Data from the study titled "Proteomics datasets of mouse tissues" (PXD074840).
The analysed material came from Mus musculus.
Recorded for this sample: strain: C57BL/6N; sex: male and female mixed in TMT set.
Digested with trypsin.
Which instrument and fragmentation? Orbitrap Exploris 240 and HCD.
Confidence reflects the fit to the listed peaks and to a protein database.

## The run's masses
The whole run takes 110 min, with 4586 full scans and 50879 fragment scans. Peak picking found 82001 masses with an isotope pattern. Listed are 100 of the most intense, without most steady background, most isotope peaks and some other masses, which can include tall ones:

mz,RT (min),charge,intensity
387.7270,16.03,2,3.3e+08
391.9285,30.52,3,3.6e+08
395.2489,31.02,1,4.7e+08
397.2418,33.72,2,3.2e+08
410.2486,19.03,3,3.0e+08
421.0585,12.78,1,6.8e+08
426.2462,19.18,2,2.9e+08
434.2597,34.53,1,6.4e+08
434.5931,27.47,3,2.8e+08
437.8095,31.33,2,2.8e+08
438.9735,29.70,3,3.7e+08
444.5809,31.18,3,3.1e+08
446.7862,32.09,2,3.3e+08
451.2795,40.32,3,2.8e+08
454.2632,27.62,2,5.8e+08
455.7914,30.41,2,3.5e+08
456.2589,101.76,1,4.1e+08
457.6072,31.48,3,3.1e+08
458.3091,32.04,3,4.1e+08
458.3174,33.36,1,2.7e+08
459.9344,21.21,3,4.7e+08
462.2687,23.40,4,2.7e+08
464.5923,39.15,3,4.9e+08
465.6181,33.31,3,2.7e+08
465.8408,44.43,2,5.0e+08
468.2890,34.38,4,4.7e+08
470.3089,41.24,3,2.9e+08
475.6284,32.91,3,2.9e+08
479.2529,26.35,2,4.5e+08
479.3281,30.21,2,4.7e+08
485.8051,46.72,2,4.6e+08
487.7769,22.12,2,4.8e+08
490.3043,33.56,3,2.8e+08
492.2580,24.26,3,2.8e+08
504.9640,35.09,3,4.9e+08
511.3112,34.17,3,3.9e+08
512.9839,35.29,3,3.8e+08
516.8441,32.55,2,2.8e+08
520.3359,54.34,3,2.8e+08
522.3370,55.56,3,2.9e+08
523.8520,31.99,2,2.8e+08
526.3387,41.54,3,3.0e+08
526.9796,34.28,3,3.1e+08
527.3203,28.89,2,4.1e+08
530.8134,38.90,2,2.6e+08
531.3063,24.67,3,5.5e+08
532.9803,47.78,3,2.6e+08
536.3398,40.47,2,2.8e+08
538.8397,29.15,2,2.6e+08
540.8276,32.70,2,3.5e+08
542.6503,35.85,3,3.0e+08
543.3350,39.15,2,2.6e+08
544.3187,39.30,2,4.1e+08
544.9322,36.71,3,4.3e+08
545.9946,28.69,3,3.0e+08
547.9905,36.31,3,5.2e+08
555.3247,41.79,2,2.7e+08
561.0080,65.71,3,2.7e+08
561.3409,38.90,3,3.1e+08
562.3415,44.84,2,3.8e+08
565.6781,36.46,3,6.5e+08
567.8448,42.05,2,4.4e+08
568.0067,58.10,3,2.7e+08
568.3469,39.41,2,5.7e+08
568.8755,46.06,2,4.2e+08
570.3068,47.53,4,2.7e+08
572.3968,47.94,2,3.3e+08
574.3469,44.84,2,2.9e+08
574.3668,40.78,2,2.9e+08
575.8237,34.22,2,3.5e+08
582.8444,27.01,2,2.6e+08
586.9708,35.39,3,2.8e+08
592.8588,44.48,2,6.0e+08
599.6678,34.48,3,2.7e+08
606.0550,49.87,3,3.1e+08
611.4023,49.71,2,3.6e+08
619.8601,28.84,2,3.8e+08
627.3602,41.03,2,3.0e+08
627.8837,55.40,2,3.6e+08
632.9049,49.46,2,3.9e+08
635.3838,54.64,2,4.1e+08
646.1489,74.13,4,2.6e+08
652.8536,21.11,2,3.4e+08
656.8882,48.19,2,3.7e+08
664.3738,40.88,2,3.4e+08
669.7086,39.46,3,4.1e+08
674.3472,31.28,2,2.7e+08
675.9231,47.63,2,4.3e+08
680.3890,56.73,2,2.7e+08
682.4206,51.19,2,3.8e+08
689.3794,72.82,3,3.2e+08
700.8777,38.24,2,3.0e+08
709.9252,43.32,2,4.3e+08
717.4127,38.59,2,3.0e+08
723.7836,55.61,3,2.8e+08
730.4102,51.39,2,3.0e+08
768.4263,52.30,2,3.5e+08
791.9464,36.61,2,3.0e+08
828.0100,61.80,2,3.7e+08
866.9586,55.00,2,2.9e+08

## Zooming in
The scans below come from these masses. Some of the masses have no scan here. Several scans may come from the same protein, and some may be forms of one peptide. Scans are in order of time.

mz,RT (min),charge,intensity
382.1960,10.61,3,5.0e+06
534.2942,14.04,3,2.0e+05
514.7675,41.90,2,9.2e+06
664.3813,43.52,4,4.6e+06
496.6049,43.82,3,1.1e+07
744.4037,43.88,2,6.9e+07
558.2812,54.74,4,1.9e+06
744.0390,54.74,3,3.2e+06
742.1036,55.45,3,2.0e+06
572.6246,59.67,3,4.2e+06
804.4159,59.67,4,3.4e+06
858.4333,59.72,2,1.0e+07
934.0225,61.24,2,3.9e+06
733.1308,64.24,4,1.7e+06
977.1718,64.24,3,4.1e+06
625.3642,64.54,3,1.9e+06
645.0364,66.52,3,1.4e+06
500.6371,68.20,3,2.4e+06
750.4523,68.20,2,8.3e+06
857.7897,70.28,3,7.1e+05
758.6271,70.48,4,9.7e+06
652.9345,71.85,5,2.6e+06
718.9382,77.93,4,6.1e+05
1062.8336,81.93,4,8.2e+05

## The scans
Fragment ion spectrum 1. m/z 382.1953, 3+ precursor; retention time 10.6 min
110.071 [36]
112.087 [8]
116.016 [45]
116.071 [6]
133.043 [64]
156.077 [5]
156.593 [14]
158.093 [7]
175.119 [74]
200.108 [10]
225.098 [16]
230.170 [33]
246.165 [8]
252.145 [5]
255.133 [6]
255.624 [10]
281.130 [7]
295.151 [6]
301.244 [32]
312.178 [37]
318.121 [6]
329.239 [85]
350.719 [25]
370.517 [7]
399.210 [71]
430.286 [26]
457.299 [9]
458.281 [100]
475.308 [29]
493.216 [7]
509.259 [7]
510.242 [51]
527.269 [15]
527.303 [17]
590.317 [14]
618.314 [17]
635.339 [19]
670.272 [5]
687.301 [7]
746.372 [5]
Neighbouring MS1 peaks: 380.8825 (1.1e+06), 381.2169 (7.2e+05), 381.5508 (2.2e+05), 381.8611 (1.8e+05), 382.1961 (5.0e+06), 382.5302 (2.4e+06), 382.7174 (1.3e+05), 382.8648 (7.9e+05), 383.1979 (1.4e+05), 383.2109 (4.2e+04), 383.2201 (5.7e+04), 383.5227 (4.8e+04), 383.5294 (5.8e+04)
Possible identities:
- (tmt)-VEC(cam)QSHR - confident, 99%
What each peak is: {"y1+": 175.119, "y2+": 312.178, "y2++": 156.593, "y3+": 399.210, "y3++": 200.108, "y4+": 527.269, "y5+": 687.301, "b1+": 329.239, "b2+": 458.281, "b3+": 618.314, "b4+": 746.372, "y1-NH3+": 158.093, "y2-NH3+": 295.151, "y4-H2O+": 509.259, "y4-NH3+": 510.242, "y4-H2O++": 255.133, "y4-NH3++": 255.624, "y5-NH3+": 670.272, "a1+": 301.244, "a2+": 430.286, "a3+": 590.317, "internal SH": 225.098, "imm. H": 110.071, "imm. R-NH3": 112.087, "imm. C(cam)": 133.043, "whole tag": 230.170}

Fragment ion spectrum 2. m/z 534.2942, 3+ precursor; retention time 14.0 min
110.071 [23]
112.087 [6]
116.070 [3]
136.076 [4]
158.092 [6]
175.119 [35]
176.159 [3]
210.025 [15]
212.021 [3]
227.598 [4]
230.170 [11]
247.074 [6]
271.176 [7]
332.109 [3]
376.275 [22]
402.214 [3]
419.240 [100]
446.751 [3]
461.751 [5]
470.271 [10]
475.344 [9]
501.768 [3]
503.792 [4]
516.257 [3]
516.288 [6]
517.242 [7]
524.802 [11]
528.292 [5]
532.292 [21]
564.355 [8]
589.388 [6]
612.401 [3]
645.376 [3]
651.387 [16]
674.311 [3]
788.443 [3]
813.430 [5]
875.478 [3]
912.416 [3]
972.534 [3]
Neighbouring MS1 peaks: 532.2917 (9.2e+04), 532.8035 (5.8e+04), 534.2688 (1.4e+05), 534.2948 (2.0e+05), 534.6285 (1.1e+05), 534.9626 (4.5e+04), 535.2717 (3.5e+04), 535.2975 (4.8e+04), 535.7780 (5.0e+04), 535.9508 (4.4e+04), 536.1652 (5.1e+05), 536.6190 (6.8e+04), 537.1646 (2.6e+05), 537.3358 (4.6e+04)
Possible identities:
- (tmt)-SSQPPSHSSTK(tmt) - confident, 99%
What each peak is: {"y1+": 376.275, "y3+": 564.355, "y4+": 651.387, "y5+": 788.443, "y6+": 875.478, "y7+": 972.534, "b3+": 532.292, "b6+": 813.430, "prec-H2O+++": 528.292, "imm. H": 110.071, "whole tag": 230.170}

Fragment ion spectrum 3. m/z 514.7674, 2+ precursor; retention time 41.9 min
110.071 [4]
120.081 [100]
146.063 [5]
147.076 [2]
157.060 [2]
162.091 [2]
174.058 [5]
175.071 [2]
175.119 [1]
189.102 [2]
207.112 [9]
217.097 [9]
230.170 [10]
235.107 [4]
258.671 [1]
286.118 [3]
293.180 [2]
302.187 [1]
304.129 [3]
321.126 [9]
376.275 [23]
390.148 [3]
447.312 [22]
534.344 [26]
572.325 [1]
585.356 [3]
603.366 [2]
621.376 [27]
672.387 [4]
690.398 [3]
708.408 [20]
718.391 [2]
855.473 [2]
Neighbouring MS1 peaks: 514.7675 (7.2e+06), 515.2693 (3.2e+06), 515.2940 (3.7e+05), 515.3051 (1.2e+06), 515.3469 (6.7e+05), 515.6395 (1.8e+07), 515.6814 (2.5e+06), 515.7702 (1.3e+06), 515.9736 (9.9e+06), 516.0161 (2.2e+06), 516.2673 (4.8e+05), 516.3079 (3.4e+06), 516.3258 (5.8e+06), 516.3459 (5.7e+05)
Possible identities:
- (ac)-MFSSSAK(tmt) - confident, 99%
What each peak is: {"y1+": 376.275, "y2+": 447.312, "y3+": 534.344, "y4+": 621.376, "y5+": 708.408, "y6+": 855.473, "b1+": 174.058, "b2+": 321.126, "y4-H2O+": 603.366, "y4-H2O++": 302.187, "y5-H2O+": 690.398, "b3-H2O+": 390.148, "a1+": 146.063, "internal SS-CO": 147.076, "internal SS-H2O": 157.060, "internal SS": 175.071, "internal FS-CO": 207.112, "internal FS-H2O": 217.097, "internal FS": 235.107, "imm. F": 120.081, "whole tag": 230.170}

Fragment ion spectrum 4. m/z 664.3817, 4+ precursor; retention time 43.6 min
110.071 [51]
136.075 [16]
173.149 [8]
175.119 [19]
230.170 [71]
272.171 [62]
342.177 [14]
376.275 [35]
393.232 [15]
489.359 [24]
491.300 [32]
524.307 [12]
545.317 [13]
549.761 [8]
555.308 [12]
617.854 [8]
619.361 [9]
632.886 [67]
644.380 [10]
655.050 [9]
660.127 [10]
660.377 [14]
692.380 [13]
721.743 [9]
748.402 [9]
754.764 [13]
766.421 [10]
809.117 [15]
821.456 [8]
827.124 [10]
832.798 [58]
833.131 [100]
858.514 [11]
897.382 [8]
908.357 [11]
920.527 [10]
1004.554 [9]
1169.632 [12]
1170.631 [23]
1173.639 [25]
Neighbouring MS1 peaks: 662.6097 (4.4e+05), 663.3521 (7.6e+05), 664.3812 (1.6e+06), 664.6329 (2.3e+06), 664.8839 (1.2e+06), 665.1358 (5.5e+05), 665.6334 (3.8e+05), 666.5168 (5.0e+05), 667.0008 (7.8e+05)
Possible identities:
- (tmt)-YVAEIEK(tmt)EK(tmt)EENEK(tmt) - confident, 99%
What each peak is: {"y1+": 376.275, "y3+": 619.361, "y4+": 748.402, "y6++": 617.854, "y10+++": 655.050, "y12+++": 721.743, "y13+++": 754.764, "b1+": 393.232, "b4+": 692.380, "prec-NH3++++": 660.127, "imm. Y": 136.075, "whole tag": 230.170, "prec-NH3++++ M+1": 660.377}

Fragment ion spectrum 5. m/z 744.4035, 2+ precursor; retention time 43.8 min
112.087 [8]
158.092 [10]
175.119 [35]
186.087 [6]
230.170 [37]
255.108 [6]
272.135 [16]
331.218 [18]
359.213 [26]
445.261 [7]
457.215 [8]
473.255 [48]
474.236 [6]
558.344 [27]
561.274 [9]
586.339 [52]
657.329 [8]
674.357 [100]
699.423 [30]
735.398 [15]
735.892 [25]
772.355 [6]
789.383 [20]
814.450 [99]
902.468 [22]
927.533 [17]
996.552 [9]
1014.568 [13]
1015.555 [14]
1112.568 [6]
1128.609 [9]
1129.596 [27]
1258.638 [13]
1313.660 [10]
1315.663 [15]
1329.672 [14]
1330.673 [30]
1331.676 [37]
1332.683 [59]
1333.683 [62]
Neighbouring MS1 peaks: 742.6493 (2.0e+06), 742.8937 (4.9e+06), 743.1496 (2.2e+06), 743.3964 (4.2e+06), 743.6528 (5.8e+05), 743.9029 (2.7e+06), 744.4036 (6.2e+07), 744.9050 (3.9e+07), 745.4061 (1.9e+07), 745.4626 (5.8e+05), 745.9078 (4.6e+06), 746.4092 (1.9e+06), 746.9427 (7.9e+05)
Possible identities:
- (tmt)-ENIIDLSNANR - confident, 99%
What each peak is: {"y1+": 175.119, "y4+": 474.236, "y5+": 561.274, "y6+": 674.357, "y7+": 789.383, "y8+": 902.468, "y9+": 1015.555, "y10+": 1129.596, "b1+": 359.213, "b2+": 473.255, "b3+": 586.339, "b4+": 699.423, "b5+": 814.450, "b6+": 927.533, "b7+": 1014.568, "b8+": 1128.609, "y1-NH3+": 158.092, "y2-NH3+": 272.135, "y4-NH3+": 457.215, "y6-NH3+": 657.329, "y7-NH3+": 772.355, "y10-NH3+": 1112.568, "b7-H2O+": 996.552, "a1+": 331.218, "a2+": 445.261, "a3+": 558.344, "prec-H2O++": 735.398, "prec-NH3++": 735.892, "internal NA": 186.087, "imm. R-NH3": 112.087, "whole tag": 230.170}

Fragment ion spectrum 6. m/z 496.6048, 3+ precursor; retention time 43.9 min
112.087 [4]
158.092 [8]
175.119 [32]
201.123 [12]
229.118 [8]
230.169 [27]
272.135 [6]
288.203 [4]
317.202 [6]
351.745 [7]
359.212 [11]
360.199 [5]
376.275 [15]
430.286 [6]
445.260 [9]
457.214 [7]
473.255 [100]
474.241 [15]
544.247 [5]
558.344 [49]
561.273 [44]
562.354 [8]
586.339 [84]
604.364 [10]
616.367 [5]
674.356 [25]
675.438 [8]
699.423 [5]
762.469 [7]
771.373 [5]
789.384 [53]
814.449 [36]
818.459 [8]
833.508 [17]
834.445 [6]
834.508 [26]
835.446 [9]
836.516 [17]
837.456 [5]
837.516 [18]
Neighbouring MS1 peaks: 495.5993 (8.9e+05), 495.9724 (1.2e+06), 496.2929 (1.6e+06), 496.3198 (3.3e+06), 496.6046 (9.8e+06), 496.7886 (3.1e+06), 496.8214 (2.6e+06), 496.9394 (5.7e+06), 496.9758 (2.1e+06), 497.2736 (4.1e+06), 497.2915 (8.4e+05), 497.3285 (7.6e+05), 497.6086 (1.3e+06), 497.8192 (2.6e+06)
Same neutral mass as scan 5, in a different charge state and at about the same time. Shared peaks include that scan's b3+, b4+, b5+, y1+, y4+, y5+, y6+ and y7+.
Possible identities:
- (tmt)-ENIIDLSNANR - confident, 99%
What each peak is: {"y1+": 175.119, "y3+": 360.199, "y4+": 474.241, "y5+": 561.273, "y6+": 674.356, "y7+": 789.384, "b1+": 359.212, "b2+": 473.255, "b3+": 586.339, "b4+": 699.423, "b5+": 814.449, "y1-NH3+": 158.092, "y2-NH3+": 272.135, "y4-NH3+": 457.214, "y5-NH3+": 544.247, "y7-H2O+": 771.373, "a2+": 445.260, "a3+": 558.344, "internal LS": 201.123, "internal ID": 229.118, "imm. R-NH3": 112.087, "whole tag": 230.169}

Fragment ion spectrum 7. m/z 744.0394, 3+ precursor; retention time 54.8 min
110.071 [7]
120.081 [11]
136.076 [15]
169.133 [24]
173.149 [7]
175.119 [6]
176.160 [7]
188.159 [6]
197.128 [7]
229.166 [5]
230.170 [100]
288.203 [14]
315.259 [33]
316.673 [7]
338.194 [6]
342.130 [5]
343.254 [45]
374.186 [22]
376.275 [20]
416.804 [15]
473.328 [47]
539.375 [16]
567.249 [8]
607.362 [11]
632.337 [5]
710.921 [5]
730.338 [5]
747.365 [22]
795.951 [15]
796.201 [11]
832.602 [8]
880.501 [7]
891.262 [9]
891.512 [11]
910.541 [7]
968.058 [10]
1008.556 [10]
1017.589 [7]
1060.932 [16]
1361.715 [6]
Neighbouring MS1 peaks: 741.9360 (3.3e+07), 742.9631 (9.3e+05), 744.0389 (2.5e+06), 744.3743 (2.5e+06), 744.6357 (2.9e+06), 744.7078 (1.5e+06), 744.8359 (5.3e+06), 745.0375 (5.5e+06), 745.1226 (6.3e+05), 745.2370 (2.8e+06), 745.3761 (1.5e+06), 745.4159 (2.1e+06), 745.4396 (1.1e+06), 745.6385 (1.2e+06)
Possible identities:
- (tmt)-RMDDPEC(cam)YFNSLPK(tmt) - probable, 90%
What each peak is: {"y1+": 376.275, "y2+": 473.328, "b3+": 632.337, "b3++": 316.673, "b4+": 747.365, "b4++": 374.186, "b7++": 567.249, "b4-NH3+": 730.338, "internal DPE": 342.130, "imm. F": 120.081, "imm. Y": 136.076, "whole tag": 230.170}

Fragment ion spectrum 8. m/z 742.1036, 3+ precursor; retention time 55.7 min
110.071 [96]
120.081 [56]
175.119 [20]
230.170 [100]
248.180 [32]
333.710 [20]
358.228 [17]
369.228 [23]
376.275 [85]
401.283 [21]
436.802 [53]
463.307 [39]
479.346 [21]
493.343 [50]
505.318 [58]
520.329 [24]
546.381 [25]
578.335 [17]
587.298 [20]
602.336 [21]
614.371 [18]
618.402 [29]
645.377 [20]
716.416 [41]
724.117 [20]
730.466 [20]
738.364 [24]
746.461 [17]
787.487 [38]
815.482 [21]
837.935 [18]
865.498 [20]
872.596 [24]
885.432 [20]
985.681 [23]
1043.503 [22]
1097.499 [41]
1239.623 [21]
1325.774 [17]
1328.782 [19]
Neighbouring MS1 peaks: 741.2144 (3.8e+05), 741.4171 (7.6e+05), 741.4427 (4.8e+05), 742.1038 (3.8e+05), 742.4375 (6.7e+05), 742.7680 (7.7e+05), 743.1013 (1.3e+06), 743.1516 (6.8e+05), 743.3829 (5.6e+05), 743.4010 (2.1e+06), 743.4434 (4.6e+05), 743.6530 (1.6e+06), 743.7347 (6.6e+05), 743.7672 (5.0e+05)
Possible identities:
- (tmt)-K(tmt)LTAIPVSAFC(cam)DSK(tmt) - confident, 99%
What each peak is: {"y1+": 376.275, "y2+": 463.307, "y3+": 578.335, "y4+": 738.364, "y5+": 885.432, "y7+": 1043.503, "y9+": 1239.623, "b3++": 401.283, "b4+": 872.596, "b4++": 436.802, "b5+": 985.681, "b5++": 493.343, "b11-NH3++": 815.482, "imm. F": 120.081, "whole tag": 230.170}

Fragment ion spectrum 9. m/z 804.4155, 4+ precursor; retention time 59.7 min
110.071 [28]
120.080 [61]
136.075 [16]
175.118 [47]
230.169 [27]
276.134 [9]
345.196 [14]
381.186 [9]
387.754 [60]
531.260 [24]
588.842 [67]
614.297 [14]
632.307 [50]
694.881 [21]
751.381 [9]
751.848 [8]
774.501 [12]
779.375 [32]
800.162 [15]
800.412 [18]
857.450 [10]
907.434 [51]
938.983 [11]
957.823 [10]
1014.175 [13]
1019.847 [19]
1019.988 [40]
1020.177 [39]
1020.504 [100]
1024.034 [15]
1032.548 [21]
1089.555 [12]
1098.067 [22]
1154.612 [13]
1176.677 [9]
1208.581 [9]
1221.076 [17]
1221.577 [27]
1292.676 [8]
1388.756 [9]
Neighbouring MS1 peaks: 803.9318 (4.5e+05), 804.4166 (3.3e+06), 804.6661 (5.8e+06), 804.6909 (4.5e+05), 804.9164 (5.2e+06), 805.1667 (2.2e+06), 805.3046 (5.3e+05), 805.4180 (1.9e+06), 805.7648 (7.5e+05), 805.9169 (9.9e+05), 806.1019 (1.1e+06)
Possible identities:
- (tmt)-DGETFQLMGLYGREPDLSSDIK(tmt)ER - confident, 99%
What each peak is: {"y1+": 175.118, "y4+": 774.501, "y4++": 387.754, "y8+": 1176.677, "y8++": 588.842, "y10+": 1388.756, "y10++": 694.881, "y16++": 1032.548, "y17++": 1098.067, "y18++": 1154.612, "b1+": 345.196, "b3+": 531.260, "b4+": 632.307, "b5+": 779.375, "b6+": 907.434, "b9+": 1208.581, "b16++": 1019.988, "b20++": 1221.076, "b23+++": 1014.175, "y13-NH3++": 857.450, "y14-NH3++": 938.983, "y16-NH3++": 1024.034, "y17-NH3++": 1089.555, "b4-H2O+": 614.297, "a5+": 751.381, "prec-NH3++++": 800.162, "internal FQ": 276.134, "imm. F": 120.080, "imm. Y": 136.075, "whole tag": 230.169, "prec-NH3++++ M+1": 800.412, "b20++ M+1": 1221.577}

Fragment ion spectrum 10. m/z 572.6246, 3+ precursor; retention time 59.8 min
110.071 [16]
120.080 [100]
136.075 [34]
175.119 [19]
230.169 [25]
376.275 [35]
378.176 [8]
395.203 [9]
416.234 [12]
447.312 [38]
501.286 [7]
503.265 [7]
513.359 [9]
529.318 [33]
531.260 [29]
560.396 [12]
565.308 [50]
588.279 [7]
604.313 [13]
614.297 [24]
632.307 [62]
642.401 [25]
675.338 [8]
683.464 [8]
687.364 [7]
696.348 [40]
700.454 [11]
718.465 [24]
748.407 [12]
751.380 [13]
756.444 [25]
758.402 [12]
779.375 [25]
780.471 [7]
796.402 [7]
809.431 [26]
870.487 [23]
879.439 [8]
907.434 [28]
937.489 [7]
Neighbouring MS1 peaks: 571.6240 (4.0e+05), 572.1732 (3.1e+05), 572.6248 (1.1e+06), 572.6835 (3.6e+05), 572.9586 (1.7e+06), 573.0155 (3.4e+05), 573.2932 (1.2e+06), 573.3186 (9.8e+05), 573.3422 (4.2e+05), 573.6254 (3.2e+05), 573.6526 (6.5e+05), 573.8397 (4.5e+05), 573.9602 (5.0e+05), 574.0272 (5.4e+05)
Compared with scan 9, the neutral mass is about 1498.78 Da lighter. The peaks in common include scan 9's b3+, b4+, b5+, b6+ and y1+.
Possible identities:
- (tmt)-DGETFQLMGLYGR - confident, 99%
What each peak is: {"y1+": 175.119, "y3+": 395.203, "y5+": 565.308, "y6+": 696.348, "y7+": 809.431, "y8+": 937.489, "b3+": 531.260, "b4+": 632.307, "b5+": 779.375, "b6+": 907.434, "y3-NH3+": 378.176, "b4-H2O+": 614.297, "a3+": 503.265, "a4+": 604.313, "a5+": 751.380, "a6+": 879.439, "imm. F": 120.080, "imm. Y": 136.075, "whole tag": 230.169}

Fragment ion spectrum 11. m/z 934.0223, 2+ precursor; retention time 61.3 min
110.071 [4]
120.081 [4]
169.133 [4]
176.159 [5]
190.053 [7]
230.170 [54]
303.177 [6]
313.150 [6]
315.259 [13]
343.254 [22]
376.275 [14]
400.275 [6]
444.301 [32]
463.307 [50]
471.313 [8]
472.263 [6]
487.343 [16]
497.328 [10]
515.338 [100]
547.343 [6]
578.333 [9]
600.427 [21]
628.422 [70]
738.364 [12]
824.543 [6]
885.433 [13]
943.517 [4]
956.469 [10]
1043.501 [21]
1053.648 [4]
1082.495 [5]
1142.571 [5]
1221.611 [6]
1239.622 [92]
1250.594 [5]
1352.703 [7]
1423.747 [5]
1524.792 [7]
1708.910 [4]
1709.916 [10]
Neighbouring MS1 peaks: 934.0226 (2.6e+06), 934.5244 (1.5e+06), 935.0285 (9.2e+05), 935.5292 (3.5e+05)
Relative to scan 8, the neutral mass is about 357.26 Da lighter. Shared peaks include that scan's y1+, y2+, y3+, y4+, y5+, y7+ and y9+. Shifted by that mass: scan 8's b4+ to 515.338 (b3+ here), b5+ to 628.422 (b4+ here).
Possible identities:
- (tmt)-LTAIPVSAFC(cam)DSK(tmt) - confident, 99%
What each peak is: {"y1+": 376.275, "y2+": 463.307, "y3+": 578.333, "y4+": 738.364, "y5+": 885.433, "y6+": 956.469, "y7+": 1043.501, "y8+": 1142.571, "y9+": 1239.622, "y10+": 1352.703, "y11+": 1423.747, "y12+": 1524.792, "b1+": 343.254, "b2+": 444.301, "b3+": 515.338, "b4+": 628.422, "b6+": 824.543, "y9-H2O+": 1221.611, "b3-H2O+": 497.328, "a1+": 315.259, "a3+": 487.343, "a4+": 600.427, "imm. F": 120.081, "whole tag": 230.170}

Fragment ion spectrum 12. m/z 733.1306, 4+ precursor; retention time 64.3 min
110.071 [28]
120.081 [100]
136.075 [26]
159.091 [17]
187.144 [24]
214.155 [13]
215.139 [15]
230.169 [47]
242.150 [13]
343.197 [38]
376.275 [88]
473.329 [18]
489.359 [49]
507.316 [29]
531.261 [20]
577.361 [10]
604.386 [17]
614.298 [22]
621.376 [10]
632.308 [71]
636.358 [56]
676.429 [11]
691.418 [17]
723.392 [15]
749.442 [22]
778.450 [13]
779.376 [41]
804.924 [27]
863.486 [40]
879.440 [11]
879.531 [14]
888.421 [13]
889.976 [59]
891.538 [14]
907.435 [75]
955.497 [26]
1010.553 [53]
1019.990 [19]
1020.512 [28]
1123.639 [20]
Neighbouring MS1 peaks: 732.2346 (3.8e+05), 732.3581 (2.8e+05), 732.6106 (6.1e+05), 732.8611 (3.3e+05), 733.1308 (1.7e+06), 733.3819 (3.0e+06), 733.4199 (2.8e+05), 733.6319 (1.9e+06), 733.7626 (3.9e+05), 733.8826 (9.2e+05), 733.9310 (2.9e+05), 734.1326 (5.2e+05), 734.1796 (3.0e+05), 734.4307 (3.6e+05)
Against scan 9, the neutral mass is about 285.14 Da lighter. Recurring here: scan 9's b3+, b4+, b5+, b6+ and b16++. Moved by the same mass, divided by the ion's charge: scan 9's y4+ to 489.359 (y2+ here), y8+ to 891.538 (y6+ here), y16++ to 889.976 (y14++ here), y17++ to 955.497 (y15++ here).
Possible identities:
- (tmt)-DGETFQLMGLYGREPDLSSDIK(tmt) - confident, 99%
What each peak is: {"y1+": 376.275, "y2+": 489.359, "y3+": 604.386, "y4+": 691.418, "y5+": 778.450, "y6+": 891.538, "y11++": 723.392, "y12++": 804.924, "y14++": 889.976, "y15++": 955.497, "b3+": 531.261, "b4+": 632.308, "b5+": 779.376, "b6+": 907.435, "b7+": 1020.512, "b16++": 1019.990, "b4-H2O+": 614.298, "a6+": 879.440, "internal QL-CO": 214.155, "internal QL": 242.150, "imm. F": 120.081, "imm. Y": 136.075, "whole tag": 230.169}

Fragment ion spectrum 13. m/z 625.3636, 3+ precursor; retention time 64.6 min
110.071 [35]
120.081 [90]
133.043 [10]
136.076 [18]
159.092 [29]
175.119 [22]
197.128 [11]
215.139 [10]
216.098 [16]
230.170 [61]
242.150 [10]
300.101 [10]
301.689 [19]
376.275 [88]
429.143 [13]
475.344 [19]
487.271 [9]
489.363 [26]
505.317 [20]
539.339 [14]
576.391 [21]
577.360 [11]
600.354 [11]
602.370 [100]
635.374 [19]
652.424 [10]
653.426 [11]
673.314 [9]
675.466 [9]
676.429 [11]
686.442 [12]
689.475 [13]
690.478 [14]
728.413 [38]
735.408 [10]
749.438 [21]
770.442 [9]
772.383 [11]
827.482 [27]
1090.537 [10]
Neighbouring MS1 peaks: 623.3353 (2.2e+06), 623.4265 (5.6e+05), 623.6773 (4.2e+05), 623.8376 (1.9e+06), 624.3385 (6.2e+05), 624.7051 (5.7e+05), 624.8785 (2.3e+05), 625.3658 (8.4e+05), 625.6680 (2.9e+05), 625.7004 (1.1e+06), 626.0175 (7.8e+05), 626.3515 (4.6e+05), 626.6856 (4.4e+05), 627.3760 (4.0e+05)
Possible identities:
- (tmt)-QELQVIADLC(cam)VK(tmt) - confident, 99%
What each peak is: {"y1+": 376.275, "y2+": 475.344, "y3+": 635.374, "b2+": 487.271, "b3+": 600.354, "b4+": 728.413, "b5+": 827.482, "imm. C(cam)": 133.043, "whole tag": 230.170}

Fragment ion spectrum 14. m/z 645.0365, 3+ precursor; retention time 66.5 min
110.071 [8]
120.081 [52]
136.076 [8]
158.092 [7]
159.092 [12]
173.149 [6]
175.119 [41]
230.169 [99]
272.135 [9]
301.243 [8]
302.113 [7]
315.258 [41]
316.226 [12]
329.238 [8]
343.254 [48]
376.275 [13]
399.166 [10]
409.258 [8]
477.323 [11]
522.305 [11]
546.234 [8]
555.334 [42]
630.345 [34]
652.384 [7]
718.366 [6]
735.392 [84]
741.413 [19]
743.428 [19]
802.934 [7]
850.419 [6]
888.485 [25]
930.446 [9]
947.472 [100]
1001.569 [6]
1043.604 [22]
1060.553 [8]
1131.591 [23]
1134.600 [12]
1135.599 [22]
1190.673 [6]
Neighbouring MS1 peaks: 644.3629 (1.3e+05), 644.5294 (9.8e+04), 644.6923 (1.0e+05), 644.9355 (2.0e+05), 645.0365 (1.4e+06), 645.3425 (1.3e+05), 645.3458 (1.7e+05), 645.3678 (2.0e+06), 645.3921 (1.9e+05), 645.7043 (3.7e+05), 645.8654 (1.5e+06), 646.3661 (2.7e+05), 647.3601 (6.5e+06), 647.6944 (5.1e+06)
Possible identities:
- (tmt)-VWDLFPEADK(tmt)VR - confident, 99%
What each peak is: {"y1+": 175.119, "y3++": 316.226, "y5++": 409.258, "y7+": 1043.604, "y7++": 522.305, "y8+": 1190.673, "y9++": 652.384, "y11++": 802.934, "b1+": 329.238, "b3+": 630.345, "b4+": 743.428, "y1-NH3+": 158.092, "a1+": 301.243, "imm. F": 120.081, "imm. W": 159.092, "whole tag": 230.169}
Probable co-eluting peptide: (tmt)-IPDWFLNR (2+), giving b3+ 555.334, y5+ 735.392, b4+ 741.413, y6+ 850.419, b5+ 888.485, y7+ 947.472, b6+ 1001.569

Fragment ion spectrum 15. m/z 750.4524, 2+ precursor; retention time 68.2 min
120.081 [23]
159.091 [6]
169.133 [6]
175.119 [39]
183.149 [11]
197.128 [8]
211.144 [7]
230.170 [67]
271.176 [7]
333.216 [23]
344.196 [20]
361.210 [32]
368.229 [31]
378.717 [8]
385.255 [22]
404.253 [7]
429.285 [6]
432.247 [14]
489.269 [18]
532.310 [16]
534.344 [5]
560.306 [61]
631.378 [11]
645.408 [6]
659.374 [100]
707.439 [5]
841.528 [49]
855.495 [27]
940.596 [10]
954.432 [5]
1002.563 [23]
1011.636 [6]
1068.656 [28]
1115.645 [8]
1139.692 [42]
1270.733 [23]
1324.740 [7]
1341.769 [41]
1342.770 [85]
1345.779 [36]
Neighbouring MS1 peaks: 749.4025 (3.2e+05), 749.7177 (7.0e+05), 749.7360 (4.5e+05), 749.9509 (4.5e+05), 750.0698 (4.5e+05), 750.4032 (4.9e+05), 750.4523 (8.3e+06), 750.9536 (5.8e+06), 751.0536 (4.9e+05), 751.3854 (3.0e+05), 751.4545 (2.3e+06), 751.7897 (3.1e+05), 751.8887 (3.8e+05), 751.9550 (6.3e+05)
Possible identities:
- (tmt)-MAGAVPVFIPLR - confident, 99%
What each peak is: {"y1+": 175.119, "y3+": 385.255, "y5+": 645.408, "y7+": 841.528, "y8+": 940.596, "y9+": 1011.636, "y10+": 1068.656, "y11+": 1139.692, "b1+": 361.210, "b2+": 432.247, "b3+": 489.269, "b4+": 560.306, "b5+": 659.374, "b7+": 855.495, "b8+": 1002.563, "b9+": 1115.645, "y2-NH3+": 271.176, "y3-NH3+": 368.229, "a1+": 333.216, "a2+": 404.253, "a4+": 532.310, "a5+": 631.378, "internal VP-CO": 169.133, "internal IP-CO": 183.149, "internal VP": 197.128, "internal IP": 211.144, "internal PVF": 344.196, "imm. F": 120.081, "whole tag": 230.170}

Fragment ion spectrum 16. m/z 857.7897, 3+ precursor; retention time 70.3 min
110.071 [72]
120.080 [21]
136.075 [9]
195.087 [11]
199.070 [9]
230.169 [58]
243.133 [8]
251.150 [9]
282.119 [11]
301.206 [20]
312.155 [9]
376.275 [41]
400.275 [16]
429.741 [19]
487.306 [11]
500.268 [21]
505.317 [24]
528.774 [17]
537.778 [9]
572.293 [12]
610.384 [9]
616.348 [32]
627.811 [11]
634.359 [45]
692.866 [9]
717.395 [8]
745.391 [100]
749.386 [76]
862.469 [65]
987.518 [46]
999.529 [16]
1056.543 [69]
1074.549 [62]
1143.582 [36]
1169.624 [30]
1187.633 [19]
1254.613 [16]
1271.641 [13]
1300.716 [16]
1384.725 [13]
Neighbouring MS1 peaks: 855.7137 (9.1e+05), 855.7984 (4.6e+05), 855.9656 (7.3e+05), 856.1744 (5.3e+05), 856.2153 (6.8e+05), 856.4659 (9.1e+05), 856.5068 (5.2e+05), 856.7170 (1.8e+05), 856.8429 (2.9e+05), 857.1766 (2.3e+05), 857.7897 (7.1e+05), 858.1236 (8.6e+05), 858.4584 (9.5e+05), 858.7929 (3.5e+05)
Possible identities:
- (tmt)-AVSEEIESILQSGHLDEEK(tmt) - confident, 99%
What each peak is: {"y1+": 376.275, "y2+": 505.317, "y3+": 634.359, "y4+": 749.386, "y5+": 862.469, "y6+": 999.529, "y6++": 500.268, "y7+": 1056.543, "y7++": 528.774, "y8+": 1143.582, "y8++": 572.293, "y9+": 1271.641, "y10+": 1384.725, "y10++": 692.866, "b1+": 301.206, "b2+": 400.275, "b3+": 487.306, "b4+": 616.348, "b5+": 745.391, "b7+": 987.518, "b8+": 1074.549, "b9+": 1187.633, "b10+": 1300.716, "y9-NH3+": 1254.613, "y9-NH3++": 627.811, "b9-H2O+": 1169.624, "a5+": 717.395, "internal GH": 195.087, "internal EI": 243.133, "internal HL": 251.150, "internal SGH": 282.119, "imm. H": 110.071, "whole tag": 230.169}

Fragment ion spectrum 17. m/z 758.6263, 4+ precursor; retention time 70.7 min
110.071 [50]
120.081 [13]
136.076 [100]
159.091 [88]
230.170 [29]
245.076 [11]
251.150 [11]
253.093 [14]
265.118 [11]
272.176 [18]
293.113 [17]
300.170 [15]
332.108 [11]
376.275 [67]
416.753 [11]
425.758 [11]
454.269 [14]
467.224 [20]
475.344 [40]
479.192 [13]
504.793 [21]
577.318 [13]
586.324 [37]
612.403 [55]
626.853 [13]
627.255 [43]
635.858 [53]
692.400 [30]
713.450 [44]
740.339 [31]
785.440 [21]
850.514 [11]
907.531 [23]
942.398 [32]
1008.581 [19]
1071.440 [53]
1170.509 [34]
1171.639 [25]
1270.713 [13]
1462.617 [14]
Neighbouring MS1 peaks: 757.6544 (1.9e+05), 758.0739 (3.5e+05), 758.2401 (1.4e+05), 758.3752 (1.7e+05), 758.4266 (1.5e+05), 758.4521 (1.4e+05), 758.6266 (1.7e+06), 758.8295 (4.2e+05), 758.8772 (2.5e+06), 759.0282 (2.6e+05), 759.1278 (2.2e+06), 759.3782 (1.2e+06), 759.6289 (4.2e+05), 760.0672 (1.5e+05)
Possible identities:
- HDTLC(cam)ISDEVYEWLVYTGHTHVK(tmt) - confident, 99%
What each peak is: {"y1+": 376.275, "y2+": 475.344, "y3+": 612.403, "y4+": 713.450, "y5+": 850.514, "y5++": 425.758, "y6+": 907.531, "y6++": 454.269, "y7+": 1008.581, "y7++": 504.793, "y8+": 1171.639, "y8++": 586.324, "y9+": 1270.713, "y9++": 635.858, "y10++": 692.400, "y11++": 785.440, "b2+": 253.093, "b4+": 467.224, "b5+": 627.255, "b6+": 740.339, "b8+": 942.398, "b9+": 1071.440, "b10+": 1170.509, "b12+": 1462.617, "y5-H2O++": 416.753, "y8-H2O++": 577.318, "y9-H2O++": 626.853, "internal DE": 245.076, "internal YT": 265.118, "internal WL-CO": 272.176, "internal YE": 293.113, "internal WL": 300.170, "internal SDE": 332.108, "internal YEW": 479.192, "imm. H": 110.071, "imm. Y": 136.076, "imm. W": 159.091, "whole tag": 230.170}

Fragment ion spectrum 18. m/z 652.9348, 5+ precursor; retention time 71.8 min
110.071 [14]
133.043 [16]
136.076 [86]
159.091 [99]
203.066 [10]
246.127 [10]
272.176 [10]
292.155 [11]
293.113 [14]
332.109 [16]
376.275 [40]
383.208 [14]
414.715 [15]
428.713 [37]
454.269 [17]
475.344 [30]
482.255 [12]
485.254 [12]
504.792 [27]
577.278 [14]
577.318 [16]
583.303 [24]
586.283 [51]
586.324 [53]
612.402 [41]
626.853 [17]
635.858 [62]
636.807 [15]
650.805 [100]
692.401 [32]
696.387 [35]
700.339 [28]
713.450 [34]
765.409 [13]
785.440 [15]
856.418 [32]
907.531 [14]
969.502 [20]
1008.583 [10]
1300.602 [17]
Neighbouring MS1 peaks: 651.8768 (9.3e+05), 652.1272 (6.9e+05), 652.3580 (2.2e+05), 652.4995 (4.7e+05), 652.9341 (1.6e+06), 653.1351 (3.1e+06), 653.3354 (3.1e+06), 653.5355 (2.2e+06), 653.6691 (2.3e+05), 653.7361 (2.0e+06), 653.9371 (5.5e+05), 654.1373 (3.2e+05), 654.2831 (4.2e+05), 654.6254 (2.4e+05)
Against scan 17, the neutral mass is about 229.16 Da heavier. Recurring here: that scan's y6+, y6++, y7+, y7++, y8++, y9++, y10++ and y11++. Shifted by that mass: that scan's b2+ to 482.255, b4+ to 696.387, b5+ to 856.418, b6+ to 969.502, b9+ to 1300.602.
Possible identities:
- (tmt)-HDTLC(cam)ISDEVYEWLVYTGHTHVK(tmt) - confident, 99%
What each peak is: {"y1+": 376.275, "y2+": 475.344, "y3+": 612.402, "y4+": 713.450, "y6+": 907.531, "y6++": 454.269, "y7+": 1008.583, "y7++": 504.792, "y8++": 586.324, "y9++": 635.858, "y10++": 692.401, "y11++": 785.440, "b2+": 482.255, "b3+": 583.303, "b3++": 292.155, "b4+": 696.387, "b5+": 856.418, "b5++": 428.713, "b6+": 969.502, "b6++": 485.254, "b8++": 586.283, "b9+": 1300.602, "b9++": 650.805, "b10++": 700.339, "y8-H2O++": 577.318, "y9-H2O++": 626.853, "b8-H2O++": 577.278, "internal SD": 203.066, "internal YE": 293.113, "internal SDE": 332.109, "imm. H": 110.071, "imm. C(cam)": 133.043, "imm. Y": 136.076, "imm. W": 159.091}

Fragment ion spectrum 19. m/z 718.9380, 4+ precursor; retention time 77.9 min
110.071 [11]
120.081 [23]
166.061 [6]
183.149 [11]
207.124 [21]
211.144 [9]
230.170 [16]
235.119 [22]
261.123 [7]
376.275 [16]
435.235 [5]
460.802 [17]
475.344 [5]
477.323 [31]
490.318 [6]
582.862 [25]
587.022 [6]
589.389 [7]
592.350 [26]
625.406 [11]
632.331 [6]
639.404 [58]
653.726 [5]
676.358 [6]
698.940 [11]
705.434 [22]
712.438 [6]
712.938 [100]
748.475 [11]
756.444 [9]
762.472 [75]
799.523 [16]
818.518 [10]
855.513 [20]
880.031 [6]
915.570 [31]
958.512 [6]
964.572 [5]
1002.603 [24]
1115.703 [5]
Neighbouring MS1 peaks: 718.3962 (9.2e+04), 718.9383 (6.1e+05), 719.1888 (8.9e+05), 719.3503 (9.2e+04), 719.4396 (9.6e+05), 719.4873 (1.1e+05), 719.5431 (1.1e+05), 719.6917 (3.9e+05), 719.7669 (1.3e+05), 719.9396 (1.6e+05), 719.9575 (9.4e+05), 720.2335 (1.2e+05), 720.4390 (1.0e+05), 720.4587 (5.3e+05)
Possible identities:
- (tmt)-SVFK(tmt)PFIFVPHISPLLDTK(tmt) - confident, 99%
What each peak is: {"y1+": 376.275, "y2+": 477.323, "y3+": 592.350, "y4+": 705.434, "y5+": 818.518, "y6+": 915.570, "y7+": 1002.603, "b4++": 460.802, "b6++": 582.862, "b7++": 639.404, "b8++": 712.938, "b9++": 762.472, "internal PL-CO": 183.149, "internal PH-CO": 207.124, "internal PL": 211.144, "internal PH": 235.119, "internal PHIS": 435.235, "imm. H": 110.071, "imm. F": 120.081, "whole tag": 230.170}

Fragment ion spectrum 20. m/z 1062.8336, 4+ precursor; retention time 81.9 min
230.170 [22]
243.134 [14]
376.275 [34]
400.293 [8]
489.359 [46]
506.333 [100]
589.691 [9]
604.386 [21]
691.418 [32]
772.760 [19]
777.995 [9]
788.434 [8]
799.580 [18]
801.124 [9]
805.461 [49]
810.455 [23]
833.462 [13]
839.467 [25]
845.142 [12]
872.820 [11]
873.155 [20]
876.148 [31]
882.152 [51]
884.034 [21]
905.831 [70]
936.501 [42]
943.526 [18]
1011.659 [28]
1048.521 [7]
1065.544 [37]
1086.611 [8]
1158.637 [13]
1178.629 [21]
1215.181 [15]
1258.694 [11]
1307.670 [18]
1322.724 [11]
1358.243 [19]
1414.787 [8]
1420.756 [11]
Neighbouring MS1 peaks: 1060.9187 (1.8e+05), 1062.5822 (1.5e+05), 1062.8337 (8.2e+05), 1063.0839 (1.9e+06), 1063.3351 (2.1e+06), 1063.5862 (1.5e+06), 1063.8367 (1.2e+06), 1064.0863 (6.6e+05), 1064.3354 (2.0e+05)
Possible identities:
- (tmt)-IVK(tmt)PN(deam)GEK(tmt)PDEFESGISQALLELEMNSDLK(tmt) - confident, 98%
What each peak is: {"y1+": 376.275, "y2+": 489.359, "y3+": 604.386, "y4+": 691.418, "y5+": 805.461, "y6+": 936.501, "y7+": 1065.544, "y8+": 1178.629, "y9+": 1307.670, "y10+": 1420.756, "b3+": 799.580, "b3++": 400.293, "b5+": 1011.659, "b5++": 506.333, "b8++": 777.995, "b10++": 884.034, "b10+++": 589.691, "b13++": 1086.611, "b15++": 1158.637, "b15+++": 772.760, "b16++": 1215.181, "b16+++": 810.455, "b17++": 1258.694, "b17+++": 839.467, "b18++": 1322.724, "b18+++": 882.152, "b19++": 1358.243, "b19+++": 905.831, "b20++": 1414.787, "b20+++": 943.526, "y5-NH3+": 788.434, "y7-NH3+": 1048.521, "internal LE": 243.134, "whole tag": 230.170}

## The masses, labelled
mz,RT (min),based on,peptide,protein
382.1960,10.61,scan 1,(tmt)-VEC(cam)QSHR,Psma7
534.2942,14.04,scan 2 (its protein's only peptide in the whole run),(tmt)-SSQPPSHSSTK(tmt),Agfg2 (rests on one peptide)
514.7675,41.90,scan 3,(ac)-MFSSSAK(tmt),Rps7
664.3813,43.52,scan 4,(tmt)-YVAEIEK(tmt)EK(tmt)EENEK(tmt),Psma7
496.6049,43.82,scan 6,(tmt)-ENIIDLSNANR,Mup11 (or a close relative)
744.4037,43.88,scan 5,(tmt)-ENIIDLSNANR,Mup11 (or a close relative)
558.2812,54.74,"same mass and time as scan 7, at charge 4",(tmt)-RMDDPEC(cam)YFNSLPK(tmt),Kyat3
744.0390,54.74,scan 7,(tmt)-RMDDPEC(cam)YFNSLPK(tmt),Kyat3
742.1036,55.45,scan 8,(tmt)-K(tmt)LTAIPVSAFC(cam)DSK(tmt),Kyat3
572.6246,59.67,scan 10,(tmt)-DGETFQLMGLYGR,Mup11 (or a close relative)
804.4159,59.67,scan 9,(tmt)-DGETFQLMGLYGREPDLSSDIK(tmt)ER,Mup11 (or a close relative)
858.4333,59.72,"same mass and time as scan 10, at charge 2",(tmt)-DGETFQLMGLYGR,Mup11 (or a close relative)
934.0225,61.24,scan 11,(tmt)-LTAIPVSAFC(cam)DSK(tmt),Kyat3
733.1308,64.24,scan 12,(tmt)-DGETFQLMGLYGREPDLSSDIK(tmt),Mup11 (or a close relative)
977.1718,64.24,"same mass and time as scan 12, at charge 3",(tmt)-DGETFQLMGLYGREPDLSSDIK(tmt),Mup11 (or a close relative)
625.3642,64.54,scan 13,(tmt)-QELQVIADLC(cam)VK(tmt),Kyat3
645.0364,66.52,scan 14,(tmt)-VWDLFPEADK(tmt)VR,Eif3c
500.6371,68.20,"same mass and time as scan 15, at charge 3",(tmt)-MAGAVPVFIPLR,Kyat3
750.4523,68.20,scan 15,(tmt)-MAGAVPVFIPLR,Kyat3
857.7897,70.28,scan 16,(tmt)-AVSEEIESILQSGHLDEEK(tmt),Scrn3
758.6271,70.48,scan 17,HDTLC(cam)ISDEVYEWLVYTGHTHVK(tmt),Kyat3
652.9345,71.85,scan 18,(tmt)-HDTLC(cam)ISDEVYEWLVYTGHTHVK(tmt),Kyat3
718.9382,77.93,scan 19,(tmt)-SVFK(tmt)PFIFVPHISPLLDTK(tmt),Scrn3
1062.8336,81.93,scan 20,(tmt)-IVK(tmt)PN(deam)GEK(tmt)PDEFESGISQALLELEMNSDLK(tmt),Rps7

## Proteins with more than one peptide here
- Scans 1 and 4: 2 peptides of Proteasome subunit alpha type-7 (Psma7, Q9Z2U0). These scans cover residues 89-95 and 228-241 of its 248 residues.
- Scans 3 and 20: 2 peptides of Small ribosomal subunit protein eS7 (Rps7, P62082). These scans cover residues 1-37 of its 194 residues.
- Scans 5, 6, 9, 10 and 12: 4 peptides of Major urinary protein 11 (Mup11, P04938). These scans cover residues 129-152 and 165-175 of its 181 residues. Each could also come from a close relative.
- Scans 7, 8, 11, 13, 15, 17 and 18: 6 peptides of Kynurenine--oxoglutarate transaminase 3 (Kyat3, Q71RI9). These scans cover residues 169-180, 228-262, 332-345 and 407-420 of its 455 residues.
- Scans 16 and 19: 2 peptides of Secernin-3 (Scrn3, Q3TMH2). These scans cover residues 305-323 and 378-396 of its 418 residues.